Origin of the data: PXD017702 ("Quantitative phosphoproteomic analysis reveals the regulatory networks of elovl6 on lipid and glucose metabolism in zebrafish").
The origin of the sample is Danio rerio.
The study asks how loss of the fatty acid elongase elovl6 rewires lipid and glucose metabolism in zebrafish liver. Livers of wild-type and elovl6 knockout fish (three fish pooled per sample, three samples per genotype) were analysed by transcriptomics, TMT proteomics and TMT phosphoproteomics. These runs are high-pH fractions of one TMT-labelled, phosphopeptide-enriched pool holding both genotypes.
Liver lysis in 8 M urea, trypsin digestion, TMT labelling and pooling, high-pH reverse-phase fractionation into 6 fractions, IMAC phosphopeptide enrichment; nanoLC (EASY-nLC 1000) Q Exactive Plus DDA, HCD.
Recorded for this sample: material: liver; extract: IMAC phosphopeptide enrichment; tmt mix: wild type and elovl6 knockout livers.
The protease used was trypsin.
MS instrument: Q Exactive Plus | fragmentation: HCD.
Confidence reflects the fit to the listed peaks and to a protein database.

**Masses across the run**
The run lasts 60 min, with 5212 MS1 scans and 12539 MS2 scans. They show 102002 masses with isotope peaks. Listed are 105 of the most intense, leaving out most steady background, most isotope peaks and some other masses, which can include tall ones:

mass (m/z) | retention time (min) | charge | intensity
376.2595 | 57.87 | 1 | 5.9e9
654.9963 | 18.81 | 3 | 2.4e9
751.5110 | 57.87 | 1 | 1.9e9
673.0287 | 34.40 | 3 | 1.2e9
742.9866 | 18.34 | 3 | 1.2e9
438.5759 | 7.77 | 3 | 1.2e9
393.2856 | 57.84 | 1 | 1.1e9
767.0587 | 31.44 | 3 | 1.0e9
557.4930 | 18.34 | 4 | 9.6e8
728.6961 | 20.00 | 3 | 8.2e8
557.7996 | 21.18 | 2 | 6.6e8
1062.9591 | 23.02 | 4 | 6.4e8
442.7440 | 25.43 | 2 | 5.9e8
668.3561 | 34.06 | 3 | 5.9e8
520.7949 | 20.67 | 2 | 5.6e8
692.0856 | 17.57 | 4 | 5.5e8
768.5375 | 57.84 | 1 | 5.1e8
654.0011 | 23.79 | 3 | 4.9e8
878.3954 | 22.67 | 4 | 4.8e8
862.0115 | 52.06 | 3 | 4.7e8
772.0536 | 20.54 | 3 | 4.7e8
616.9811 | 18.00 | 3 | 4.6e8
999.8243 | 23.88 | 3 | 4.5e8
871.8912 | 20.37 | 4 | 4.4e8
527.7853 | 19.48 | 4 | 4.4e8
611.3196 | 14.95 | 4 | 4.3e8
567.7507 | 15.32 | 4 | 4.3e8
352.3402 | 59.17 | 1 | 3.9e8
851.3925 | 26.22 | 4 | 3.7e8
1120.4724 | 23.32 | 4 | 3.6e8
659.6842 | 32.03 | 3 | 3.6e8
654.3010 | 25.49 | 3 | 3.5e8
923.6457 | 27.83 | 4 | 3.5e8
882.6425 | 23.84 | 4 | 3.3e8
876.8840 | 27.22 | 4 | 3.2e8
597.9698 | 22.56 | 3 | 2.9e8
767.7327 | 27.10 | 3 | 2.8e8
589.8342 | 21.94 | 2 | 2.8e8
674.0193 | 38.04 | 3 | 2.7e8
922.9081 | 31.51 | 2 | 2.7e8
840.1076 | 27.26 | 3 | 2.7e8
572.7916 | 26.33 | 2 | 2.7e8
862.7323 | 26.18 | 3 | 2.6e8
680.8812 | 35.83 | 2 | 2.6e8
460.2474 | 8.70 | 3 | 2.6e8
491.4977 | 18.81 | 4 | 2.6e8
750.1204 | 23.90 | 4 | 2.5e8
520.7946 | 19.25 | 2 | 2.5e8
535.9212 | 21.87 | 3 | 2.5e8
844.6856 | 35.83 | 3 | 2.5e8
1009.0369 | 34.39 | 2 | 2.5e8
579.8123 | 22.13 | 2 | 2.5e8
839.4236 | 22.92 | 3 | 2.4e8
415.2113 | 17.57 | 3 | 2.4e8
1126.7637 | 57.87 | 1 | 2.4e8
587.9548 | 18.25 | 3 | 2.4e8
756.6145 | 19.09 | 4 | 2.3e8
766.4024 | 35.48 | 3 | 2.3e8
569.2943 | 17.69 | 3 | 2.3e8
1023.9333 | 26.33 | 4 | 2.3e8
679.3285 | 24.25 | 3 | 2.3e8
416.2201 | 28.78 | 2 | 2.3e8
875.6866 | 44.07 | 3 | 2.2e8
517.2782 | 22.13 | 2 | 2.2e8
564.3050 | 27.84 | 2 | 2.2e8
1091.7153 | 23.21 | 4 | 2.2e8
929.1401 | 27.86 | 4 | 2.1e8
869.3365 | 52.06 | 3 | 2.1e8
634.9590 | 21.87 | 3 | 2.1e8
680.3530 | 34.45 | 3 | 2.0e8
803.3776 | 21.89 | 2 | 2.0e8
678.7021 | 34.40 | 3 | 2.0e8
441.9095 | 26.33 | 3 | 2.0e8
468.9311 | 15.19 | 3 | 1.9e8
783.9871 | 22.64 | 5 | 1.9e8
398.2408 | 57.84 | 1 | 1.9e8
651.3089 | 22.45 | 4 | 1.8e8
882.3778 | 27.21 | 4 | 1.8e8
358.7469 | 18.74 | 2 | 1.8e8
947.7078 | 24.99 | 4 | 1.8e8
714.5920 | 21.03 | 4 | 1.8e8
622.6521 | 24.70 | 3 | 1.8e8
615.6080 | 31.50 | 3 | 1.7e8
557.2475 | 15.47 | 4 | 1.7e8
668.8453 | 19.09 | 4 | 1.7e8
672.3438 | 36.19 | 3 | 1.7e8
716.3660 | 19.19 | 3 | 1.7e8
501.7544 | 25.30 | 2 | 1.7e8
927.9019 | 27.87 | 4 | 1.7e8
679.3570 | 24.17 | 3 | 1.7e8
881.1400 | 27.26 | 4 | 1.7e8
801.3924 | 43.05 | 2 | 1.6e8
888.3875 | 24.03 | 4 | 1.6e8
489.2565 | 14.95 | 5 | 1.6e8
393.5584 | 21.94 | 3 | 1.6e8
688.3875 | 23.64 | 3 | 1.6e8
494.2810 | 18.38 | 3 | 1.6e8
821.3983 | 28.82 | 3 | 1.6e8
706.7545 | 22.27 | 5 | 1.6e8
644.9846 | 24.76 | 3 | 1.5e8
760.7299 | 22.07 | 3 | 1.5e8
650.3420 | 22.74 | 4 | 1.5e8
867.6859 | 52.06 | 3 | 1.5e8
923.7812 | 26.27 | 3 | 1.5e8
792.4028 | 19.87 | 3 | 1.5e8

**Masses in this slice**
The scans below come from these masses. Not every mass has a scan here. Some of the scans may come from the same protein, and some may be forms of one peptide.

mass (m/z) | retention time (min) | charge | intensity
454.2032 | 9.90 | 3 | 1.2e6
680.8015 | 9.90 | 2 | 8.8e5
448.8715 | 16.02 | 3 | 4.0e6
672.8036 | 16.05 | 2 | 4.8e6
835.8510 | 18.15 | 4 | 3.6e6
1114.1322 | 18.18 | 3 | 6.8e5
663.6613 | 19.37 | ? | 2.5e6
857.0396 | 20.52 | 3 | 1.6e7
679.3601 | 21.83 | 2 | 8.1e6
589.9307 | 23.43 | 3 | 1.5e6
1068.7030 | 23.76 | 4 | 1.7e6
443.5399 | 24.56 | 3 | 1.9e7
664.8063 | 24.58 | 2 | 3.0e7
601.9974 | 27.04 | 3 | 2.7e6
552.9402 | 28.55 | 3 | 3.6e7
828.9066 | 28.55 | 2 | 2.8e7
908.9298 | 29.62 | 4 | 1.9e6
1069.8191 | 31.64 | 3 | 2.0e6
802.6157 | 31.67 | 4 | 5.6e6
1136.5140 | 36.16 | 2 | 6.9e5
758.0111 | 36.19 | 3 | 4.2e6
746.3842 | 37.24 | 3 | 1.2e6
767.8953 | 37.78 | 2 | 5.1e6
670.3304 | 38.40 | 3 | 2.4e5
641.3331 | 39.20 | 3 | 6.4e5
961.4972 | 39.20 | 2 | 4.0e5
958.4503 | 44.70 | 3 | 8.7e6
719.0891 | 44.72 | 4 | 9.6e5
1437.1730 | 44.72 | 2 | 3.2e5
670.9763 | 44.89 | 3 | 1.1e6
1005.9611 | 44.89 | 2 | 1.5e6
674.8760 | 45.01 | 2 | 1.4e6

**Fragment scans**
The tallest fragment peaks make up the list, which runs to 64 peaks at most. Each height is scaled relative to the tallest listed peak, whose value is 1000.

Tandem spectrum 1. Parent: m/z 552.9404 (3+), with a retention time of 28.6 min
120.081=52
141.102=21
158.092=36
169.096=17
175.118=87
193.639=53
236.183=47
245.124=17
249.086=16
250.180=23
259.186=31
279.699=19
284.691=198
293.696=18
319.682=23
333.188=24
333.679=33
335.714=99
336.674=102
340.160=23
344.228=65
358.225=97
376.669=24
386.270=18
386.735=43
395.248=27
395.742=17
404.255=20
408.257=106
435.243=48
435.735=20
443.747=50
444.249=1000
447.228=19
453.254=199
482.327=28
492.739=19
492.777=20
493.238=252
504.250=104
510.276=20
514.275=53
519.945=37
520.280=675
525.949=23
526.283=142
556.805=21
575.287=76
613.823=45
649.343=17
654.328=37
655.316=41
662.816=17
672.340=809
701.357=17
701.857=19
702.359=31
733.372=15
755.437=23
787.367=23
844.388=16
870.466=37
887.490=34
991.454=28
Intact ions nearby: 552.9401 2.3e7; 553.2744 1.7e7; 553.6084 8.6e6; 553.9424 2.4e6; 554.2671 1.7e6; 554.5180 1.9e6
Ion assignments:
y1: 175.12
y3: 333.19
y4: 447.23
y5: 504.25
y6: 575.29
y7: 672.34
y7^2: 336.67
y8: 787.37
y9: 844.39
y10: 991.45
b1: 386.27
b1^2: 193.64
b2^2: 250.18
b3^2: 333.68
b6^2: 493.24
b10^2: 662.82
y1-NH3: 158.09
y2-NH3: 245.12
y7-H2O: 654.33
y7-NH3: 655.32
b2-NH3: 482.33
b3-H3PO4^2: 284.69
b4-H3PO4^2: 358.23
b5-H3PO4^2: 386.74
b6-H3PO4: 887.49
b6-H3PO4^2: 444.25
b7-H3PO4^2: 492.78
b9-H3PO4^2: 556.81
b10-H3PO4^2: 613.82
b11-H3PO4^2: 649.34
precursor-H3PO4^3: 520.28
internal PA-CO: 141.10
internal PA: 169.10
internal PAGN: 340.16
imm. F: 120.08
Candidate peptides:
* [+229.1629]-RLS[+79.9663]FGDPAGNASR - 99%
Protein: Nuclear envelope pore membrane protein POM 121 (pom121, F1R543)

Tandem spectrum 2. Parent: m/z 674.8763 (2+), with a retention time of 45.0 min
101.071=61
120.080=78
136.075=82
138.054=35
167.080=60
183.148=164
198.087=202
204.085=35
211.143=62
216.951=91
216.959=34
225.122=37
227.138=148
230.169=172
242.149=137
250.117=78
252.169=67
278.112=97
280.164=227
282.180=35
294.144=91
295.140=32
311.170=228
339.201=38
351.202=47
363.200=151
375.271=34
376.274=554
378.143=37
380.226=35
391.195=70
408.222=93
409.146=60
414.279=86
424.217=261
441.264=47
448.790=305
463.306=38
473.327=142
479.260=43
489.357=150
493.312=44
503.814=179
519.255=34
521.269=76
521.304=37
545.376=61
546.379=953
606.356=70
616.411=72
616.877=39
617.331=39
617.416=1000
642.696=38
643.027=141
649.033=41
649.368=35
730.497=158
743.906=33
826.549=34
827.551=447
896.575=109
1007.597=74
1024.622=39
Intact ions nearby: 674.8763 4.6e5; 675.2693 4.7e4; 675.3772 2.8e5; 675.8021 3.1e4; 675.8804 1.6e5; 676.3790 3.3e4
Ion assignments:
y1: 376.27
y2: 489.36
y3: 546.38
y4: 617.42
y5: 730.50
y6: 827.55
y6^2: 414.28
b2: 227.14
y7-H3PO4: 896.58
y7-H3PO4^2: 448.79
y8-H3PO4: 1024.62
b4-H3PO4: 424.22
b5-H3PO4: 521.27
internal PI-CO: 183.15
internal PI: 211.14
internal LQ: 242.15
internal PIA: 282.18
internal PIAG: 339.20
internal S[+79.9663]PI: 378.14
internal LQS[+79.9663]: 409.15
imm. Q: 101.07
tag ion: 230.17
Candidate peptides:
* [+42.0106]-ALQS[+79.9663]PIAGLK[+229.1629] - 99%
Protein: DNA helicase B (helb, B0UYS3)

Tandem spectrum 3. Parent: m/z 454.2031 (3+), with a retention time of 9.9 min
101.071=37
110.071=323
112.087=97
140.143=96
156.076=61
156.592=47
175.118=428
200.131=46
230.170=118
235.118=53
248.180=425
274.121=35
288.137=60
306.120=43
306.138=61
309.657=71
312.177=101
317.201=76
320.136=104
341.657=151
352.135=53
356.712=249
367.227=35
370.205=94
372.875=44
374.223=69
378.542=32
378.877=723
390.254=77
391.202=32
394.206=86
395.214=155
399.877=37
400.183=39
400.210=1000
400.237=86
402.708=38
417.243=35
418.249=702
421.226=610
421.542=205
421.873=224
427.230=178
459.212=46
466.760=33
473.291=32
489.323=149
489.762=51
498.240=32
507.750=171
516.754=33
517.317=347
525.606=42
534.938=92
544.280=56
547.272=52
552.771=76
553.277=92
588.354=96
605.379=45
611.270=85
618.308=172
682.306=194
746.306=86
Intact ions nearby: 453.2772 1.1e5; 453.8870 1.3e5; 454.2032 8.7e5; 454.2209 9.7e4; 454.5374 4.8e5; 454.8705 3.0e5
Ion assignments:
y1: 175.12
y2: 312.18
y2^2: 156.59
y3: 459.21
b1: 317.20
b2: 418.25
b3: 517.32
b4: 588.35
y3-CH4SO: 395.21
y6-H3PO4: 746.31
b2-H2O: 400.24
a2: 390.25
a3: 489.32
precursor-H3PO4^3: 421.54
imm. H: 110.07
imm. R-NH3: 112.09
tag ion: 230.17
precursor-H3PO4^3 iso1: 421.87
Candidate peptides:
* [+229.1629]-STVAS[+79.9663]M[+15.9949]M[+15.9949]HR - 99%
Protein: Calcium/calmodulin-dependent protein kinase type II delta 1 chain (camk2d1, Q6DEH3) (or a close relative)

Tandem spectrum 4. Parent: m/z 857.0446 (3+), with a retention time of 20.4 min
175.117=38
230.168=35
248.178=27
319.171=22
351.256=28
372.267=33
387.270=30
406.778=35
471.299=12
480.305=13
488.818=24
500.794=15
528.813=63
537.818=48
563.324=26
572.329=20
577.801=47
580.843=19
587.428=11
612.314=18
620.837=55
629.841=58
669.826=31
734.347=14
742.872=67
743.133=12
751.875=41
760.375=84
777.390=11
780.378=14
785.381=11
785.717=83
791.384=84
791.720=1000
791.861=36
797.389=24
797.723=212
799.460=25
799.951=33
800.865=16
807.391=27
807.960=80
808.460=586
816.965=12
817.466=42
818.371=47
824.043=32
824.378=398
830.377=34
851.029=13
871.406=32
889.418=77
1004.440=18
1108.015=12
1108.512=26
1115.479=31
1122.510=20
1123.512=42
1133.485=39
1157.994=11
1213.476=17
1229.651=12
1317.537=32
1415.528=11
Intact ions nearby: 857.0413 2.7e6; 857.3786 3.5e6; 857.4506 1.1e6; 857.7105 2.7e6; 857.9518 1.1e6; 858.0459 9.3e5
Ion assignments:
y1: 175.12
y3: 319.17
y7: 760.38
y8: 889.42
y9: 1004.44
y10: 1133.49
b1: 587.43
b2^2: 372.27
b5^2: 577.80
y8-H2O: 871.41
y10-H2O: 1115.48
y12-H3PO4: 1317.54
b3-H3PO4^2: 406.78
b4-H3PO4^2: 471.30
b5-H3PO4^2: 528.81
b6-H3PO4^2: 612.31
b7-H3PO4^2: 669.83
b8-H3PO4^2: 734.35
b9-H3PO4^2: 791.86
precursor-H3PO4^3: 824.38
precursor-H2O^3: 851.03
tag ion: 230.17
Candidate peptides:
* [+229.1629]-K[+229.1629]RS[+79.9663]EDS[+79.9663]DEDEPC[+57.0215]AISGR - 90%
Protein: Rho GTPase-activating protein 7 isoform X1 (dlc1, A0AC58JHT8)

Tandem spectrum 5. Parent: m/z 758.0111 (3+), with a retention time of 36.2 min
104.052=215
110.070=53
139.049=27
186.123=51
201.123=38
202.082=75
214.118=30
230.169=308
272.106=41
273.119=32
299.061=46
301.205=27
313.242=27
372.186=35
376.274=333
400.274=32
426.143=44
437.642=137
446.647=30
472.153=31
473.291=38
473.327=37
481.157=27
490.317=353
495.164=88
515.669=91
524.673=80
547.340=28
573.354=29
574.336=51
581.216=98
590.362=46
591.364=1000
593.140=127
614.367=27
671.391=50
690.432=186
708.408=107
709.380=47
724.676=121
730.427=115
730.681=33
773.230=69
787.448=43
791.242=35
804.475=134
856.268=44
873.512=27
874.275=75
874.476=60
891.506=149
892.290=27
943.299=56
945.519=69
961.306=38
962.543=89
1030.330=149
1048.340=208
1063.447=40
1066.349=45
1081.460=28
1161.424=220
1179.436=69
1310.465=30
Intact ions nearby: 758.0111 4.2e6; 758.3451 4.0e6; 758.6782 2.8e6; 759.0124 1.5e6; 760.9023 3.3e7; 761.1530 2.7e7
Ion assignments:
y1: 376.27
y2: 490.32
y3: 591.36
y4: 690.43
y5: 804.48
y6: 891.51
y7: 962.54
b3: 426.14
b4: 593.14
b6: 791.24
b7: 892.29
b7^2: 446.65
b9: 1066.35
b10: 1179.44
b11: 1310.47
y2-NH3: 473.29
y3-H2O: 573.35
y3-NH3: 574.34
y5-NH3: 787.45
y6-NH3: 874.48
y7-NH3: 945.52
b4-H3PO4: 495.16
b6-H2O: 773.23
b7-H2O: 874.28
b7-H2O^2: 437.64
b8-H2O: 961.31
b8-H2O^2: 481.16
b9-H2O: 1048.34
b9-H2O^2: 524.67
b10-H3PO4: 1081.46
b10-H2O: 1161.42
b10-H2O^2: 581.22
internal NV-CO: 186.12
internal SL: 201.12
internal SN: 202.08
internal NV: 214.12
internal ASN: 273.12
internal ASNV: 372.19
imm. M: 104.05
imm. H: 110.07
tag ion: 230.17
Candidate peptides:
* [+42.0106]-MDHS[+79.9663]PTTSSLMASNVTNK[+229.1629] - 99%
Protein: Heterogeneous nuclear ribonucleoproteins C1/C2 isoform X2 (Hnrpc, A0A8M9PNP7)

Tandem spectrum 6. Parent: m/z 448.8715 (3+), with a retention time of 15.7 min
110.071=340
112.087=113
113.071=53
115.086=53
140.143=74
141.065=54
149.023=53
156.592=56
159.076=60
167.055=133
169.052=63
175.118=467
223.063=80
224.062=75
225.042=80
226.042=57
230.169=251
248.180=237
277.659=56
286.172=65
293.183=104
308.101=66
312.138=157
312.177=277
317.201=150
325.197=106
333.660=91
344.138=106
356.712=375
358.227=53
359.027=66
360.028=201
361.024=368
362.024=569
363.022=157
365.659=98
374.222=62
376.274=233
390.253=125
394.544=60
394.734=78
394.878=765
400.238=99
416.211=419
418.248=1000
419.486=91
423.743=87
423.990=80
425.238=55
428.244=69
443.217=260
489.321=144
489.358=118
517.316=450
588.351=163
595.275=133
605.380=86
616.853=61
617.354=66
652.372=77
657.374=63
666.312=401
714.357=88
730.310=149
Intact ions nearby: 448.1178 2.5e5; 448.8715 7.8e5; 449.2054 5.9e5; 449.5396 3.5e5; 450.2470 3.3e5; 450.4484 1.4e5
Compared with scan 3, the neutral mass is about 15.99 Da lighter. Recurring here: scan 3's b1, b2, b3, b4, y1, y2 and y2^2. Shifted by that mass: scan 3's y3 to 443.22.
Ion assignments:
y1: 175.12
y2: 312.18
y2^2: 156.59
y3: 443.22
b1: 317.20
b2: 418.25
b3: 517.32
b4: 588.35
y6-H3PO4: 730.31
y6-H3PO4^2: 365.66
b2-H2O: 400.24
b5-H3PO4: 657.37
a2: 390.25
a3: 489.32
precursor-H3PO4^3: 416.21
imm. H: 110.07
imm. R-NH3: 112.09
tag ion: 230.17
Candidate peptides:
* [+229.1629]-STVAS[+79.9663]M[+15.9949]MHR - 98%
Protein: Calcium/calmodulin-dependent protein kinase type II delta 1 chain (camk2d1, Q6DEH3) (or a close relative)

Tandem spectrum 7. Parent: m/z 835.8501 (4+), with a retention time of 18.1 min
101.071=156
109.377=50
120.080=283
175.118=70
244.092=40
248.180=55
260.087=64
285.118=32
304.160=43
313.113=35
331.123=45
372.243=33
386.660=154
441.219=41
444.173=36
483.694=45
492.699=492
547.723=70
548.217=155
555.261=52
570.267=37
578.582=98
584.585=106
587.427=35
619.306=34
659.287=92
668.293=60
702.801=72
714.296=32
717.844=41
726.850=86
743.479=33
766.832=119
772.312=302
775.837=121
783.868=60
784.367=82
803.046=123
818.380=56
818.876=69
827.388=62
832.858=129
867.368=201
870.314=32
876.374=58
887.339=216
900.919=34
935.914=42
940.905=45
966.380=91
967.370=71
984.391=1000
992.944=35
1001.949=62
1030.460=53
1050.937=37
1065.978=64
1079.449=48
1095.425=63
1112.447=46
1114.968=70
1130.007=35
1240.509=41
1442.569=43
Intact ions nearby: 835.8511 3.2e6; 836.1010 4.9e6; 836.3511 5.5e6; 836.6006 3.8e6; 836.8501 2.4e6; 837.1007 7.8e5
Ion assignments:
y1: 175.12
y2: 304.16
y3: 441.22
y4: 555.26
y6: 772.31
y6^2: 386.66
b1: 587.43
b7^2: 668.29
b9^2: 775.84
b10^2: 832.86
b11^2: 876.37
b14^2: 1050.94
b15^2: 1079.45
b16^2: 1114.97
y8-NH3: 966.38
y8-NH3^2: 483.69
y9-NH3^2: 547.72
b3-H3PO4: 743.48
b3-H3PO4^2: 372.24
b7-H3PO4^2: 619.31
b7-H2O^2: 659.29
b8-H2O^2: 702.80
b9-H3PO4^2: 726.85
b9-H2O^2: 766.83
b10-H3PO4^2: 783.87
b11-H3PO4^2: 827.39
b11-H2O^2: 867.37
b12-H3PO4^2: 900.92
b12-H2O^2: 940.91
b14-H3PO4^2: 1001.95
b15-H3PO4^2: 1030.46
b16-H3PO4^2: 1065.98
b17-H3PO4^2: 1130.01
internal DGA: 244.09
internal SDG: 260.09
internal SDGA: 331.12
imm. Q: 101.07
imm. F: 120.08
b10-H3PO4^2 iso1: 784.37
Candidate peptides:
* [+229.1629]-K[+229.1629]S[+79.9663]SC[+57.0215]SSC[+57.0215]SQNSFSDGAQPNGC[+57.0215]NHER with an M+1 precursor - 90%

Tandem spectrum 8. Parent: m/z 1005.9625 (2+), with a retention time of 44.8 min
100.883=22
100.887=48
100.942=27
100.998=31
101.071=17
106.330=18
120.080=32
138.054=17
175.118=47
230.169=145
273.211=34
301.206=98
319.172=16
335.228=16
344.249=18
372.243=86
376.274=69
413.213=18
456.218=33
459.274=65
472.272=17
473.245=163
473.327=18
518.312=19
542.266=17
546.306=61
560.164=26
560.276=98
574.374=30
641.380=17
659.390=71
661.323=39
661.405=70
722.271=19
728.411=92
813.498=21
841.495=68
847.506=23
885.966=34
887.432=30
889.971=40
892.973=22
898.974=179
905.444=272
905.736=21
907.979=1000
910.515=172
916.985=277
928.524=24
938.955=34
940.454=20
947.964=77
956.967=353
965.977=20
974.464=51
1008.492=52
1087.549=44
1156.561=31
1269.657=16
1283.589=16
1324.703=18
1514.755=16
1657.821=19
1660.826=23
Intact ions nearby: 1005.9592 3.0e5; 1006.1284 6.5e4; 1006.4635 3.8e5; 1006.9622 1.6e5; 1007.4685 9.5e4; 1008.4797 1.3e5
Ion assignments:
y1: 175.12
y3: 319.17
y5: 473.25
y6: 560.28
y7: 661.32
y9: 905.44
b1: 301.21
b2: 372.24
b3: 459.27
b4: 546.31
b5: 659.39
y5-NH3: 456.22
y6-H2O: 542.27
y9-H2O: 887.43
y10-H3PO4: 974.46
y11-H3PO4: 1087.55
b5-H2O: 641.38
b6-H3PO4: 728.41
b7-H3PO4: 841.50
b8-H3PO4: 1008.49
a1: 273.21
a2: 344.25
a4: 518.31
precursor-H3PO4^2: 956.97
imm. F: 120.08
tag ion: 230.17
Candidate peptides:
* [+229.1629]-AASSLS[+79.9663]LS[+79.9663]PFTSPGGSR - 99%
Protein: Nuclear envelope pore membrane protein POM 121 (pom121, F1R543)

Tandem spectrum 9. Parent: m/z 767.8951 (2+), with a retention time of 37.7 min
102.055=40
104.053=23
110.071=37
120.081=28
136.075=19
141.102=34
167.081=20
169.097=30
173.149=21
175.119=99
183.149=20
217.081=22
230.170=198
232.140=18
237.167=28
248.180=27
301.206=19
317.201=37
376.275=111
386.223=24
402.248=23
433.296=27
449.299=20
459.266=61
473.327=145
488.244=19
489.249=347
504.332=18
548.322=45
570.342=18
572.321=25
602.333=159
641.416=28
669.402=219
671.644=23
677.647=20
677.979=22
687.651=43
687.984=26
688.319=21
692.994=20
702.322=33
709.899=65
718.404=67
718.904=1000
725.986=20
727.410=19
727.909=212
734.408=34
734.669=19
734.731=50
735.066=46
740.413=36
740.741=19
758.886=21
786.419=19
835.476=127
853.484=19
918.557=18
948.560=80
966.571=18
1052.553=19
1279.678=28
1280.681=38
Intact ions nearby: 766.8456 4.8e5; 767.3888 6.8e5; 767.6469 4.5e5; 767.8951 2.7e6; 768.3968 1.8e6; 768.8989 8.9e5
Ion assignments:
y1: 175.12
y2: 232.14
y4: 402.25
y5: 459.27
y7: 669.40
b1: 317.20
b3: 489.25
b4: 602.33
y9-H3PO4: 835.48
y10-H3PO4: 948.56
precursor-H3PO4^2: 718.90
precursor-H2O^2: 758.89
tag ion: 230.17
Candidate peptides:
* [+229.1629]-SGDIPS[+79.9663]PIGGLGR - 99%
Protein: Transcription factor SOX-6 isoform X9 (sox6, A0AB32TT03)

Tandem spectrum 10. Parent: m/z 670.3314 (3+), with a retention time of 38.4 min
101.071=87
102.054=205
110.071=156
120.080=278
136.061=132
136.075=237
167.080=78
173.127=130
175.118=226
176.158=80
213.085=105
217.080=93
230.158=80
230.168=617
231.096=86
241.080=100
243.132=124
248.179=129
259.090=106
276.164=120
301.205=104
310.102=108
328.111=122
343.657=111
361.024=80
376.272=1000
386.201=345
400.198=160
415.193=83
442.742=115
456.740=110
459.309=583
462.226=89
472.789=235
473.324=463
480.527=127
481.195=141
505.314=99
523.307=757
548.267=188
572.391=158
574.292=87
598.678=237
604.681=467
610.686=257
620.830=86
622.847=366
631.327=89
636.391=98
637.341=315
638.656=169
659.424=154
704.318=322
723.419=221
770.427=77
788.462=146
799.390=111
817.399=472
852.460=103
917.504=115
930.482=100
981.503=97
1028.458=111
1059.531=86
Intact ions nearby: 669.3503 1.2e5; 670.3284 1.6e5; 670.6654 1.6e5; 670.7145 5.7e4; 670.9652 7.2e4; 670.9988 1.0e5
Ion assignments:
y1: 376.27
y2: 523.31
y3: 636.39
y4: 723.42
y5: 852.46
y6: 981.50
b3: 548.27
b7: 1028.46
y2-CH4SO: 459.31
y3-CH4SO: 572.39
y4-CH4SO: 659.42
y5-CH4SO: 788.46
y6-CH4SO: 917.50
b5-H3PO4: 704.32
b6-H3PO4: 817.40
b7-H3PO4: 930.48
b8-H3PO4: 1059.53
imm. E: 102.05
tag ion: 230.17
Candidate peptides:
* [+229.1629]-GM[+15.9949]NSS[+79.9663]LIEESIM[+15.9949]K[+229.1629] - 55%
* [+229.1629]-GM[+15.9949]NS[+79.9663]SLIEESIM[+15.9949]K[+229.1629] - 40%
Protein: Nuclear envelope pore membrane protein POM 121 (pom121, F1R543)

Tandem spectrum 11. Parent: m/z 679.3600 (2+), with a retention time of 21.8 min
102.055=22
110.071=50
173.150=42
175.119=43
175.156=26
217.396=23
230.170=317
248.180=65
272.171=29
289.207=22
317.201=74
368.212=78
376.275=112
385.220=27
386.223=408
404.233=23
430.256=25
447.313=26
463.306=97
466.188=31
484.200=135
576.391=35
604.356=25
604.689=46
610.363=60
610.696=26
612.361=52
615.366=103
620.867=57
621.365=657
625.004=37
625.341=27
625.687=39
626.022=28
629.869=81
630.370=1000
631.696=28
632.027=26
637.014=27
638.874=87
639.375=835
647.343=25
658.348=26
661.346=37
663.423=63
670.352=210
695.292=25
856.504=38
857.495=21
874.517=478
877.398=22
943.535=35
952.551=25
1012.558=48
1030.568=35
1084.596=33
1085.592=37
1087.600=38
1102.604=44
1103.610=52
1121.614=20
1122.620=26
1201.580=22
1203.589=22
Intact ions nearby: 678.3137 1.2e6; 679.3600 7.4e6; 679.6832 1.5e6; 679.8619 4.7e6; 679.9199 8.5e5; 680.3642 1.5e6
Ion assignments:
y1: 376.28
y2: 463.31
y3: 576.39
y4: 663.42
y6: 874.52
b1: 317.20
b2: 484.20
b4: 695.29
y6-H2O: 856.50
y6-NH3: 857.50
y7-H3PO4: 943.54
b2-H3PO4: 386.22
b2-H2O: 466.19
b6-H2O: 877.40
a1: 289.21
precursor-H3PO4^2: 630.37
precursor-H2O^2: 670.35
tag ion: 230.17
Candidate peptides:
* [+229.1629]-SS[+79.9663]PNSLSK[+229.1629] - 99%
Protein: Transcription factor SOX-6 isoform X9 (sox6, A0AB32TT03)

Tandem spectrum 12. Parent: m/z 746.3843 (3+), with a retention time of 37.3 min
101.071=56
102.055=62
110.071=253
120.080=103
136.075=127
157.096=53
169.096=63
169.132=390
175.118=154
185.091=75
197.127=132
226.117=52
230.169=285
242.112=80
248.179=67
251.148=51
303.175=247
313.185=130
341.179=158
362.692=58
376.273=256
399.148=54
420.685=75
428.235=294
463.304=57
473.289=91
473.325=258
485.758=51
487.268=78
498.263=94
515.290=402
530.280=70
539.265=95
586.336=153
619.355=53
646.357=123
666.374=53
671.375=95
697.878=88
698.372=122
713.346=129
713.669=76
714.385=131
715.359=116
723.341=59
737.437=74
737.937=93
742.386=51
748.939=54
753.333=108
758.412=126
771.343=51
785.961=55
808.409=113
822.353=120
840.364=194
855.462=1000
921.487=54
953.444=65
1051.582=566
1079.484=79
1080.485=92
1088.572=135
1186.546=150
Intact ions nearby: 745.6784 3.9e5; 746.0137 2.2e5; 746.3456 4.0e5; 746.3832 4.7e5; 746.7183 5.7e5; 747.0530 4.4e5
Ion assignments:
y1: 175.12
y5: 515.29
y7: 671.38
y8: 758.41
y9: 855.46
y9^2: 428.24
y11: 1051.58
b5: 771.34
b10: 1186.55
y5-NH3: 498.26
b3-H3PO4: 487.27
b4-H3PO4: 586.34
b5-H2O: 753.33
b6-H2O: 840.36
b7-H2O: 953.44
b10-H3PO4: 1088.57
internal GV: 157.10
internal AP: 169.10
internal PV-CO: 169.13
internal PS: 185.09
internal PV: 197.13
internal GAP: 226.12
internal PSG: 242.11
internal VPSG: 341.18
tag ion: 230.17
Candidate peptides:
* [+229.1629]-TSS[+79.9663]VSSISGAPVPSGVPGSVR - 40%
* [+229.1629]-TS[+79.9663]SVSSISGAPVPSGVPGSVR - 40%
* [+229.1629]-T[+79.9663]SSVSSISGAPVPSGVPGSVR - 10%
Protein: Nuclear envelope pore membrane protein POM 121 (pom121, F1R543)

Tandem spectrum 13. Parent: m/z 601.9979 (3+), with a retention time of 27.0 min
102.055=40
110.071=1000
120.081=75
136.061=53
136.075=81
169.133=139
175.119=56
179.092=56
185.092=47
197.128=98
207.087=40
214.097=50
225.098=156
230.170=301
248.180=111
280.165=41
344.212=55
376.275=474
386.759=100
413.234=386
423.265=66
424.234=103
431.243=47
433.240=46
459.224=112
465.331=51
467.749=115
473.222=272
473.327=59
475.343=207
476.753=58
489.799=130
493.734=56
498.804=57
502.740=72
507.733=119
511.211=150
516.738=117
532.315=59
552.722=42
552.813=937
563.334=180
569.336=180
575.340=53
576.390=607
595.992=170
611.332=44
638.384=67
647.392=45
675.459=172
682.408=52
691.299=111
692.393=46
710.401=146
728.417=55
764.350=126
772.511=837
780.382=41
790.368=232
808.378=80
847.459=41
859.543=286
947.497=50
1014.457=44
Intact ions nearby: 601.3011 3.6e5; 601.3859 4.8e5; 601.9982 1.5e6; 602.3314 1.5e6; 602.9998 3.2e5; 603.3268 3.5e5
Ion assignments:
y1: 376.28
y2: 475.34
y3: 576.39
y4: 675.46
y5: 772.51
y5^2: 386.76
y6: 859.54
y7^2: 498.80
y10^2: 647.39
b1: 344.21
b2: 511.21
b5: 808.38
b6^2: 473.22
b7^2: 516.74
y7-H2O^2: 489.80
y10-H2O^2: 638.38
b2-H3PO4: 413.23
b4-H3PO4: 611.33
b4-H2O: 691.30
b5-H3PO4: 710.40
b5-H2O: 790.37
b6-H3PO4: 847.46
b6-H3PO4^2: 424.23
b7-H2O: 1014.46
b7-H3PO4^2: 467.75
b7-H2O^2: 507.73
a5: 780.38
precursor-H3PO4^3: 569.34
precursor-H2O^3: 595.99
internal PV-CO: 169.13
internal SP: 185.09
internal PV: 197.13
internal HS-H2O: 207.09
internal HS: 225.10
imm. H: 110.07
tag ion: 230.17
Candidate peptides:
* [+229.1629]-NS[+79.9663]PTVHSPVTVK[+229.1629] - 99%
Protein: Nuclear envelope pore membrane protein POM 121 (pom121, F1R543)

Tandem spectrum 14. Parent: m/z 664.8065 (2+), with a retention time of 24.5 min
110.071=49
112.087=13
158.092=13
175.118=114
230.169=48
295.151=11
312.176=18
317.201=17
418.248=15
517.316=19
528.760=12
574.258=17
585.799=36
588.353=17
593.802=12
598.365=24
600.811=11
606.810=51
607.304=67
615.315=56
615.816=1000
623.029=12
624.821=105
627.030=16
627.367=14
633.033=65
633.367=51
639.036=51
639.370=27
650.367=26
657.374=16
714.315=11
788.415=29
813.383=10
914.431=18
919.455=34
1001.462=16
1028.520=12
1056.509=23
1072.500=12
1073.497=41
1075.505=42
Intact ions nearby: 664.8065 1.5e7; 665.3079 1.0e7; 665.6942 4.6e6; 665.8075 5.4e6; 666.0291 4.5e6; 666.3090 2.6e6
Against scan 6, this peptide measures about 15.99 Da lighter. Shared peaks include scan 6's b1, b2, b3, b4, y1 and y2.
Ion assignments:
y1: 175.12
y2: 312.18
y4: 574.26
b1: 317.20
b2: 418.25
b3: 517.32
b4: 588.35
y1-NH3: 158.09
y2-NH3: 295.15
y6-H3PO4: 714.32
y7-H3PO4: 813.38
y8-H3PO4: 914.43
b5-H3PO4: 657.37
b6-H3PO4: 788.42
b7-H3PO4: 919.46
b8-H3PO4: 1056.51
b8-H3PO4^2: 528.76
precursor-H3PO4^2: 615.82
imm. H: 110.07
imm. R-NH3: 112.09
tag ion: 230.17
Candidate peptides:
* [+229.1629]-STVAS[+79.9663]MMHR - 99%
Protein: Calcium/calmodulin-dependent protein kinase type II delta 1 chain (camk2d1, Q6DEH3) (or a close relative)

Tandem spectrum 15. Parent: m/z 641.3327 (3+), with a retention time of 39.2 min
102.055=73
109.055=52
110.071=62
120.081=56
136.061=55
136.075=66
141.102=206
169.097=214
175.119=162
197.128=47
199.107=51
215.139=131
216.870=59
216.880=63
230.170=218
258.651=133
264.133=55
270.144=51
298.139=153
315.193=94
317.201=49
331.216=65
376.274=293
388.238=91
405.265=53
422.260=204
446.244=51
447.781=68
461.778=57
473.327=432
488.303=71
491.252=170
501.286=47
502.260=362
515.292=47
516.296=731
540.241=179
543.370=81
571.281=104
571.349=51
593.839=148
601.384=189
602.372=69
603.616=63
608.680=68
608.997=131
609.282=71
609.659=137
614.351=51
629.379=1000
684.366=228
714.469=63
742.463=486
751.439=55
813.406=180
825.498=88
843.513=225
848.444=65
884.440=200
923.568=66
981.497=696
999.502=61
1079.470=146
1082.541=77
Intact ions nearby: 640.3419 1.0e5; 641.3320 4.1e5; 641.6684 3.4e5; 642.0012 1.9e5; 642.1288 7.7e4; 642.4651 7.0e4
Ion assignments:
y1: 175.12
y4: 502.26
y9: 1079.47
y9^2: 540.24
b1: 317.20
b2: 388.24
b3: 516.30
b4: 629.38
b5: 742.46
b6: 843.51
y5-H3PO4: 571.28
y6-H3PO4: 684.37
y7-H3PO4: 813.41
y8-H3PO4: 884.44
y9-H3PO4: 981.50
y9-H3PO4^2: 491.25
y10-H3PO4: 1082.54
b6-H2O: 825.50
a3: 488.30
a4: 601.38
a5: 714.47
internal PA-CO: 141.10
internal PA: 169.10
internal LT-H2O: 197.13
internal TP: 199.11
internal LT: 215.14
internal TPA: 270.14
internal PAE: 298.14
imm. E: 102.06
tag ion: 230.17
Candidate peptides:
* [+229.1629]-SAQLLTPAELS[+79.9663]PTER - 99%
Protein: Uncharacterized protein isoform X1 (LOC141378119, A0AC58HIC3)

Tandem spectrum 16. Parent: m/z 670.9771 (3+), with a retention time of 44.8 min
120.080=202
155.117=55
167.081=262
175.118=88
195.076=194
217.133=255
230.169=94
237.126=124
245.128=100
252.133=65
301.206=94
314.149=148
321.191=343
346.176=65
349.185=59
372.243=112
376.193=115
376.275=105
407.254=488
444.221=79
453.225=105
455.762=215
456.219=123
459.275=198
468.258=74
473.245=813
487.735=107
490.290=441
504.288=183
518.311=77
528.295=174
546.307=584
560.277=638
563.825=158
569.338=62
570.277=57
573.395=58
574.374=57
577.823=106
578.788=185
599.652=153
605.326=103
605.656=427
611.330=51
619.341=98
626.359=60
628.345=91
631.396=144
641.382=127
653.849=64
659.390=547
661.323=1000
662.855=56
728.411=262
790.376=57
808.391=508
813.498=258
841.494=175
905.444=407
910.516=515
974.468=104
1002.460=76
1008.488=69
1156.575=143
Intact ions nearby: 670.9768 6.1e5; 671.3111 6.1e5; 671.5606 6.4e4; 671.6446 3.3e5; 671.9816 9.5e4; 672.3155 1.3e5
Same neutral mass as scan 8, in a different charge state and at about the same time. Shared peaks include that scan's b3, b4, b5, y1, y5, y6, y7 and y9.
Ion assignments:
y1: 175.12
y4: 376.19
y5: 473.25
y5^2: 237.13
y6: 560.28
y7: 661.32
y8: 808.39
y9: 905.44
y9^2: 453.23
b1: 301.21
b2: 372.24
b3: 459.28
b4: 546.31
b5: 659.39
y5-NH3: 456.22
y8-H2O: 790.38
y9-H2O^2: 444.22
y10-H3PO4: 974.47
y10-H3PO4^2: 487.74
b4-H2O: 528.30
b5-H2O: 641.38
b6-H3PO4: 728.41
b7-H3PO4: 841.49
b8-H3PO4: 1008.49
a4: 518.31
a5: 631.40
internal PF-CO: 217.13
internal PF: 245.13
internal PFT: 346.18
imm. F: 120.08
tag ion: 230.17
Candidate peptides:
* [+229.1629]-AASSLS[+79.9663]LS[+79.9663]PFTSPGGSR - 99%
Protein: Nuclear envelope pore membrane protein POM 121 (pom121, F1R543)

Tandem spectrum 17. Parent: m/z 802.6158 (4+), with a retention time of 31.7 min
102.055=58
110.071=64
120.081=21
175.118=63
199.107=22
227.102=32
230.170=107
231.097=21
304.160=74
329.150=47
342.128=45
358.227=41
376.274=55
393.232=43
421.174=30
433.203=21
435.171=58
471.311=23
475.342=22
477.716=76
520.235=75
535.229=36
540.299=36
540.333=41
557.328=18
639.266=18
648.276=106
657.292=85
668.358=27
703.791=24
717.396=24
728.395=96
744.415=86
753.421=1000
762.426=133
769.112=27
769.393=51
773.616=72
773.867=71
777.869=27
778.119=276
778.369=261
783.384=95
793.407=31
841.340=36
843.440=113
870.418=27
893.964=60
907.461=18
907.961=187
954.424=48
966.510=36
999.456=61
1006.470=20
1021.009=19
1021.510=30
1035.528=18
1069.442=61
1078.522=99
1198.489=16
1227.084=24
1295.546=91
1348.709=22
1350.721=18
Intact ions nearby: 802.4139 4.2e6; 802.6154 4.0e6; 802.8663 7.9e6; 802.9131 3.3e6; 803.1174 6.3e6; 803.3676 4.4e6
Ion assignments:
y1: 175.12
y2: 304.16
y3: 433.20
y4: 520.24
y5: 657.29
y5^2: 329.15
b1: 393.23
b2: 540.30
b3: 668.36
b4: 783.38
b5: 870.42
b6: 999.46
b8^2: 728.40
b10^2: 843.44
b11^2: 907.96
b13^2: 1021.01
b14^2: 1078.52
y7-H3PO4: 841.34
y7-H3PO4^2: 421.17
y8-H3PO4: 954.42
y8-H3PO4^2: 477.72
y9-H3PO4: 1069.44
y9-H3PO4^2: 535.23
y10-H3PO4: 1198.49
y11-H3PO4: 1295.55
y11-H3PO4^2: 648.28
y15-H3PO4^2: 1006.47
b17-H3PO4^2: 1227.08
precursor-H3PO4^4: 778.12
internal EP-CO: 199.11
internal EP: 227.10
internal TE: 231.10
internal PED: 342.13
internal K[+229.1629]TEE: 717.40
imm. E: 102.06
imm. H: 110.07
imm. F: 120.08
tag ion: 230.17
precursor-H3PO4^4 iso1: 778.37
b13^2 iso1: 1021.51
Candidate peptides:
* [+229.1629]-YFQDSEVK[+229.1629]TEEPEDLS[+79.9663]DHSEER - 99%
Protein: DNA repair protein complementing XP-C cells (xpc, Q1LVE4)

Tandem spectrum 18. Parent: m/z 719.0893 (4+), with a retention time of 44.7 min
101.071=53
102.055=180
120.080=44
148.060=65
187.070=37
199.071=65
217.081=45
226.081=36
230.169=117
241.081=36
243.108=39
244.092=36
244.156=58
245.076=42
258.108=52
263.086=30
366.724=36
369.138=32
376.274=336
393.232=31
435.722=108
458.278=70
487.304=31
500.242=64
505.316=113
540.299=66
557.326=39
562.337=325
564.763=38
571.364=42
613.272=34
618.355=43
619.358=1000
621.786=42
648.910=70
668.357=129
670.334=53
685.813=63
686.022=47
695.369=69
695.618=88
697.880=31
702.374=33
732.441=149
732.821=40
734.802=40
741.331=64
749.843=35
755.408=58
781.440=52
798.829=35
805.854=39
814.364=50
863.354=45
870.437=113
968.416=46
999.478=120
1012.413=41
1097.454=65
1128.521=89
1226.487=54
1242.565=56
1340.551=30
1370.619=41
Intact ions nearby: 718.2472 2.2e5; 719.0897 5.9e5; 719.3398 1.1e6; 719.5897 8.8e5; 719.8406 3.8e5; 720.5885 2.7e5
Ion assignments:
y1: 376.27
y2: 505.32
y3: 562.34
y4: 619.36
y5: 732.44
y5^2: 366.72
b2: 458.28
b3: 571.36
b6: 968.42
b7: 1097.45
b8: 1226.49
b9: 1340.55
y2-H2O: 487.30
y2-H2O^2: 244.16
b5-H3PO4: 755.41
b6-H3PO4: 870.44
b7-H3PO4: 999.48
b8-H3PO4: 1128.52
b9-H3PO4: 1242.57
b10-H3PO4: 1370.62
internal GE: 187.07
internal ES-H2O: 199.07
internal ES: 217.08
internal EN-H2O: 226.08
internal NQ: 243.11
internal EN: 244.09
internal DE: 245.08
internal QE: 258.11
imm. Q: 101.07
imm. E: 102.06
tag ion: 230.17
Candidate peptides:
* [+229.1629]-LDLS[+79.9663]DDEENQQESSELLGGEK[+229.1629] - 99%
Protein: Protein YIPF2 isoform X1 (yipf2, A0AC58IME3)

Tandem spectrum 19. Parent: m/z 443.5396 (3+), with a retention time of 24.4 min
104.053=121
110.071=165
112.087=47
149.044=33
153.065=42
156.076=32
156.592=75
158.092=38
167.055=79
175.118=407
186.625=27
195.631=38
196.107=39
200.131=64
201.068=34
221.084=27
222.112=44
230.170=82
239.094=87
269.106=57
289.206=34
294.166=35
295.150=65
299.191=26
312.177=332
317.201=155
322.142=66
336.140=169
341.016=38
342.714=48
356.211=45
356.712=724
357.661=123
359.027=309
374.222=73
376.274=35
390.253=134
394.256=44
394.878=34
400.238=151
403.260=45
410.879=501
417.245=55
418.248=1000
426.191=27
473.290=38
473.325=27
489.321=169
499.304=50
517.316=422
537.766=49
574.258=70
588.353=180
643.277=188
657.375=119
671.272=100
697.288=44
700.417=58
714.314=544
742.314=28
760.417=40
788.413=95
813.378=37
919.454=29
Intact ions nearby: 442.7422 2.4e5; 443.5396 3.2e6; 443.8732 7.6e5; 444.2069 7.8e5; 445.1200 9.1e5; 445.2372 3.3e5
The same neutral mass as scan 14, in a different charge state and at about the same time. Recurring here: that scan's b1, b2, b3, b4, y1, y2 and y4.
Ion assignments:
y1: 175.12
y2: 312.18
y2^2: 156.59
y3^2: 222.11
y4: 574.26
b1: 317.20
b2: 418.25
b3: 517.32
b4: 588.35
y1-NH3: 158.09
y2-H2O: 294.17
y2-NH3: 295.15
y3-NH3: 426.19
y5-H3PO4: 643.28
y5-H3PO4^2: 322.14
y6-H3PO4: 714.31
y6-H3PO4^2: 357.66
y7-H3PO4: 813.38
b2-H2O: 400.24
b3-H2O: 499.30
b5-H3PO4: 657.38
b6-H3PO4: 788.41
b7-H3PO4: 919.45
a1: 289.21
a2: 390.25
a3: 489.32
precursor-H3PO4^3: 410.88
internal MH: 269.11
imm. M: 104.05
imm. H: 110.07
imm. R-NH3: 112.09
tag ion: 230.17
Candidate peptides:
* [+229.1629]-STVAS[+79.9663]MMHR - 99%
Protein: Calcium/calmodulin-dependent protein kinase type II delta 1 chain (camk2d1, Q6DEH3) (or a close relative)

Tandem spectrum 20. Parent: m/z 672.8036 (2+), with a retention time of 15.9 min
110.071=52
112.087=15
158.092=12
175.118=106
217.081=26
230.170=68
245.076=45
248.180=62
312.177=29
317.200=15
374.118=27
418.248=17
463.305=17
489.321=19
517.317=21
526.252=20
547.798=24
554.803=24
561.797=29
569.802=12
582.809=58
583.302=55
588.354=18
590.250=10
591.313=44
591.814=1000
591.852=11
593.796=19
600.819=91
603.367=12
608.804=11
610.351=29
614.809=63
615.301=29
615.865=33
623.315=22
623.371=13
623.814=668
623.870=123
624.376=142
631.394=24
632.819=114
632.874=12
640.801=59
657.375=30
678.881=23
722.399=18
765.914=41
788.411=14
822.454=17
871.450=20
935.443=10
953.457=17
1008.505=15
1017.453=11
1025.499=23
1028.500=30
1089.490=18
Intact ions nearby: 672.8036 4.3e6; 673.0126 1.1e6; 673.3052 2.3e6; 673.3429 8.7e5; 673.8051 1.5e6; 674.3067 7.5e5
The same neutral mass as scan 6, at another charge and at about the same time. A modification may sit on another residue here, which would move the fragments between the two sites. The peaks in common include that scan's b1, b2, b3, b4, y1 and y2.
Ion assignments:
y1: 175.12
y2: 312.18
y4: 590.25
b1: 317.20
b2: 418.25
b3: 517.32
b4: 588.35
y1-NH3: 158.09
y4-CH4SO: 526.25
b5-H3PO4: 657.38
b6-H3PO4: 788.41
b7-H3PO4: 935.44
a3: 489.32
precursor-H3PO4^2: 623.81
precursor-CH4SO^2: 640.80
imm. H: 110.07
imm. R-NH3: 112.09
tag ion: 230.17
Candidate peptides:
* [+229.1629]-STVAS[+79.9663]MM[+15.9949]HR - 90%
* [+229.1629]-STVAS[+79.9663]M[+15.9949]MHR - 5%
Protein: Calcium/calmodulin-dependent protein kinase type II delta 1 chain (camk2d1, Q6DEH3) (or a close relative)

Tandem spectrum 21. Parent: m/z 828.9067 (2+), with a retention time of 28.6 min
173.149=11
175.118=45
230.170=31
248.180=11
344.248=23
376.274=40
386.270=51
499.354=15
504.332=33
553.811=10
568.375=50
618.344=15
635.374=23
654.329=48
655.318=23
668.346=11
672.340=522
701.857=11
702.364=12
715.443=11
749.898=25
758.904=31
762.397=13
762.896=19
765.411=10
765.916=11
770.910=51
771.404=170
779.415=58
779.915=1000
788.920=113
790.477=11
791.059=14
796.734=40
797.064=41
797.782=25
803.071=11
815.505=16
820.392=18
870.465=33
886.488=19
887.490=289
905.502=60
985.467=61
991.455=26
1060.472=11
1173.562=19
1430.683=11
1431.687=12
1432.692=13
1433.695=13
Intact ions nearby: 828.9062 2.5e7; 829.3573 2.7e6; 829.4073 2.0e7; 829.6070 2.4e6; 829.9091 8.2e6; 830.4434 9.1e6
The same neutral mass as scan 1, in a different charge state and at about the same time. The peaks in common include that scan's b1, y1, y7 and y10.
Ion assignments:
y1: 175.12
y7: 672.34
y10: 991.46
b1: 386.27
b2: 499.35
b6: 985.47
y7-H2O: 654.33
y7-NH3: 655.32
y11-H3PO4: 1060.47
y12-H3PO4: 1173.56
b3-H3PO4: 568.38
b4-H3PO4: 715.44
b6-H3PO4: 887.49
precursor-H3PO4^2: 779.92
precursor-NH3^2: 820.39
tag ion: 230.17
Candidate peptides:
* [+229.1629]-RLS[+79.9663]FGDPAGNASR - 99%
Protein: Nuclear envelope pore membrane protein POM 121 (pom121, F1R543)

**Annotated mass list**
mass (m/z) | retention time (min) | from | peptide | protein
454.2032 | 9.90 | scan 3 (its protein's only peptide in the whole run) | [+229.1629]-STVAS[+79.9663]M[+15.9949]M[+15.9949]HR | camk2d1 (or a close relative) (rests on one peptide)
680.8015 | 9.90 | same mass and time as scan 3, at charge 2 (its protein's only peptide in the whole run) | [+229.1629]-STVAS[+79.9663]M[+15.9949]M[+15.9949]HR | camk2d1 (or a close relative) (rests on one peptide)
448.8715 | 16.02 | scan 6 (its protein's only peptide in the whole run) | [+229.1629]-STVAS[+79.9663]M[+15.9949]MHR | camk2d1 (or a close relative) (rests on one peptide)
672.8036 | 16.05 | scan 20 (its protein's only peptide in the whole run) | [+229.1629]-STVAS[+79.9663]MM[+15.9949]HR (site uncertain) | camk2d1 (or a close relative) (rests on one peptide)
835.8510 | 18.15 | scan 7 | [+229.1629]-K[+229.1629]S[+79.9663]SC[+57.0215]SSC[+57.0215]SQNSFSDGAQPNGC[+57.0215]NHER with an M+1 precursor | -
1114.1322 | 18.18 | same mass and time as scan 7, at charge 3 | [+229.1629]-K[+229.1629]S[+79.9663]SC[+57.0215]SSC[+57.0215]SQNSFSDGAQPNGC[+57.0215]NHER with an M+1 precursor | -
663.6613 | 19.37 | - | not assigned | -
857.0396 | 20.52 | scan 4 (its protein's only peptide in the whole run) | [+229.1629]-K[+229.1629]RS[+79.9663]EDS[+79.9663]DEDEPC[+57.0215]AISGR | dlc1 (rests on one peptide)
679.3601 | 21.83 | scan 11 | [+229.1629]-SS[+79.9663]PNSLSK[+229.1629] | sox6
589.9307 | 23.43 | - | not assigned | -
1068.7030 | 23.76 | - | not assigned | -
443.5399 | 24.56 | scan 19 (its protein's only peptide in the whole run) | [+229.1629]-STVAS[+79.9663]MMHR | camk2d1 (or a close relative) (rests on one peptide)
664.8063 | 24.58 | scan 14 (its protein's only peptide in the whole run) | [+229.1629]-STVAS[+79.9663]MMHR | camk2d1 (or a close relative) (rests on one peptide)
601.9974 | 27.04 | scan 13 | [+229.1629]-NS[+79.9663]PTVHSPVTVK[+229.1629] | pom121
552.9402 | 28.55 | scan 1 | [+229.1629]-RLS[+79.9663]FGDPAGNASR | pom121
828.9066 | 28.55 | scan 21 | [+229.1629]-RLS[+79.9663]FGDPAGNASR | pom121
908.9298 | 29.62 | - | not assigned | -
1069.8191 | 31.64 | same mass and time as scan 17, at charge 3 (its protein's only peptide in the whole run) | [+229.1629]-YFQDSEVK[+229.1629]TEEPEDLS[+79.9663]DHSEER | xpc (rests on one peptide)
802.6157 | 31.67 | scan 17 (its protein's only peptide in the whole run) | [+229.1629]-YFQDSEVK[+229.1629]TEEPEDLS[+79.9663]DHSEER | xpc (rests on one peptide)
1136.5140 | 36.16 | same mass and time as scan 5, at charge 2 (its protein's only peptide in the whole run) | [+42.0106]-MDHS[+79.9663]PTTSSLMASNVTNK[+229.1629] | Hnrpc (rests on one peptide)
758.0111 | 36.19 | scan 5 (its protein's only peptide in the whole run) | [+42.0106]-MDHS[+79.9663]PTTSSLMASNVTNK[+229.1629] | Hnrpc (rests on one peptide)
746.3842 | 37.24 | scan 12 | [+229.1629]-TSS[+79.9663]VSSISGAPVPSGVPGSVR (site uncertain) | pom121
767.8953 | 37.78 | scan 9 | [+229.1629]-SGDIPS[+79.9663]PIGGLGR | sox6
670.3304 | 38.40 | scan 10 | [+229.1629]-GM[+15.9949]NSS[+79.9663]LIEESIM[+15.9949]K[+229.1629] (site uncertain) | pom121
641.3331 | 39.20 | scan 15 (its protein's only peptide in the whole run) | [+229.1629]-SAQLLTPAELS[+79.9663]PTER | Uncharacterized protein isoform X1 (A0AC58HIC3) (rests on one peptide)
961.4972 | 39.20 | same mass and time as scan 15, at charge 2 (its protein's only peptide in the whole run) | [+229.1629]-SAQLLTPAELS[+79.9663]PTER | Uncharacterized protein isoform X1 (A0AC58HIC3) (rests on one peptide)
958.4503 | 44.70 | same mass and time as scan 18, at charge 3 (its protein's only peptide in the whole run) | [+229.1629]-LDLS[+79.9663]DDEENQQESSELLGGEK[+229.1629] | yipf2 (rests on one peptide)
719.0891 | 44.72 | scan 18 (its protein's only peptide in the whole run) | [+229.1629]-LDLS[+79.9663]DDEENQQESSELLGGEK[+229.1629] | yipf2 (rests on one peptide)
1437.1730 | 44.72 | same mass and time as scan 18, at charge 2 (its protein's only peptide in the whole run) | [+229.1629]-LDLS[+79.9663]DDEENQQESSELLGGEK[+229.1629] | yipf2 (rests on one peptide)
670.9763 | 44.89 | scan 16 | [+229.1629]-AASSLS[+79.9663]LS[+79.9663]PFTSPGGSR | pom121
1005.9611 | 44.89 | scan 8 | [+229.1629]-AASSLS[+79.9663]LS[+79.9663]PFTSPGGSR | pom121
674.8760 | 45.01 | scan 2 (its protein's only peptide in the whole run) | [+42.0106]-ALQS[+79.9663]PIAGLK[+229.1629] | helb (rests on one peptide)

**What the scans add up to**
- Scans 1, 8, 10, 12, 13, 16 and 21: 5 peptides of Nuclear envelope pore membrane protein POM 121 (pom121, F1R543). These scans cover residues 180-192, 232-243, 343-355, 359-379 and 397-413 of its 1201 residues.
- Scans 9 and 11: 2 peptides of Transcription factor SOX-6 isoform X9 (sox6, A0AB32TT03). These scans cover residues 431-451 of its 806 residues.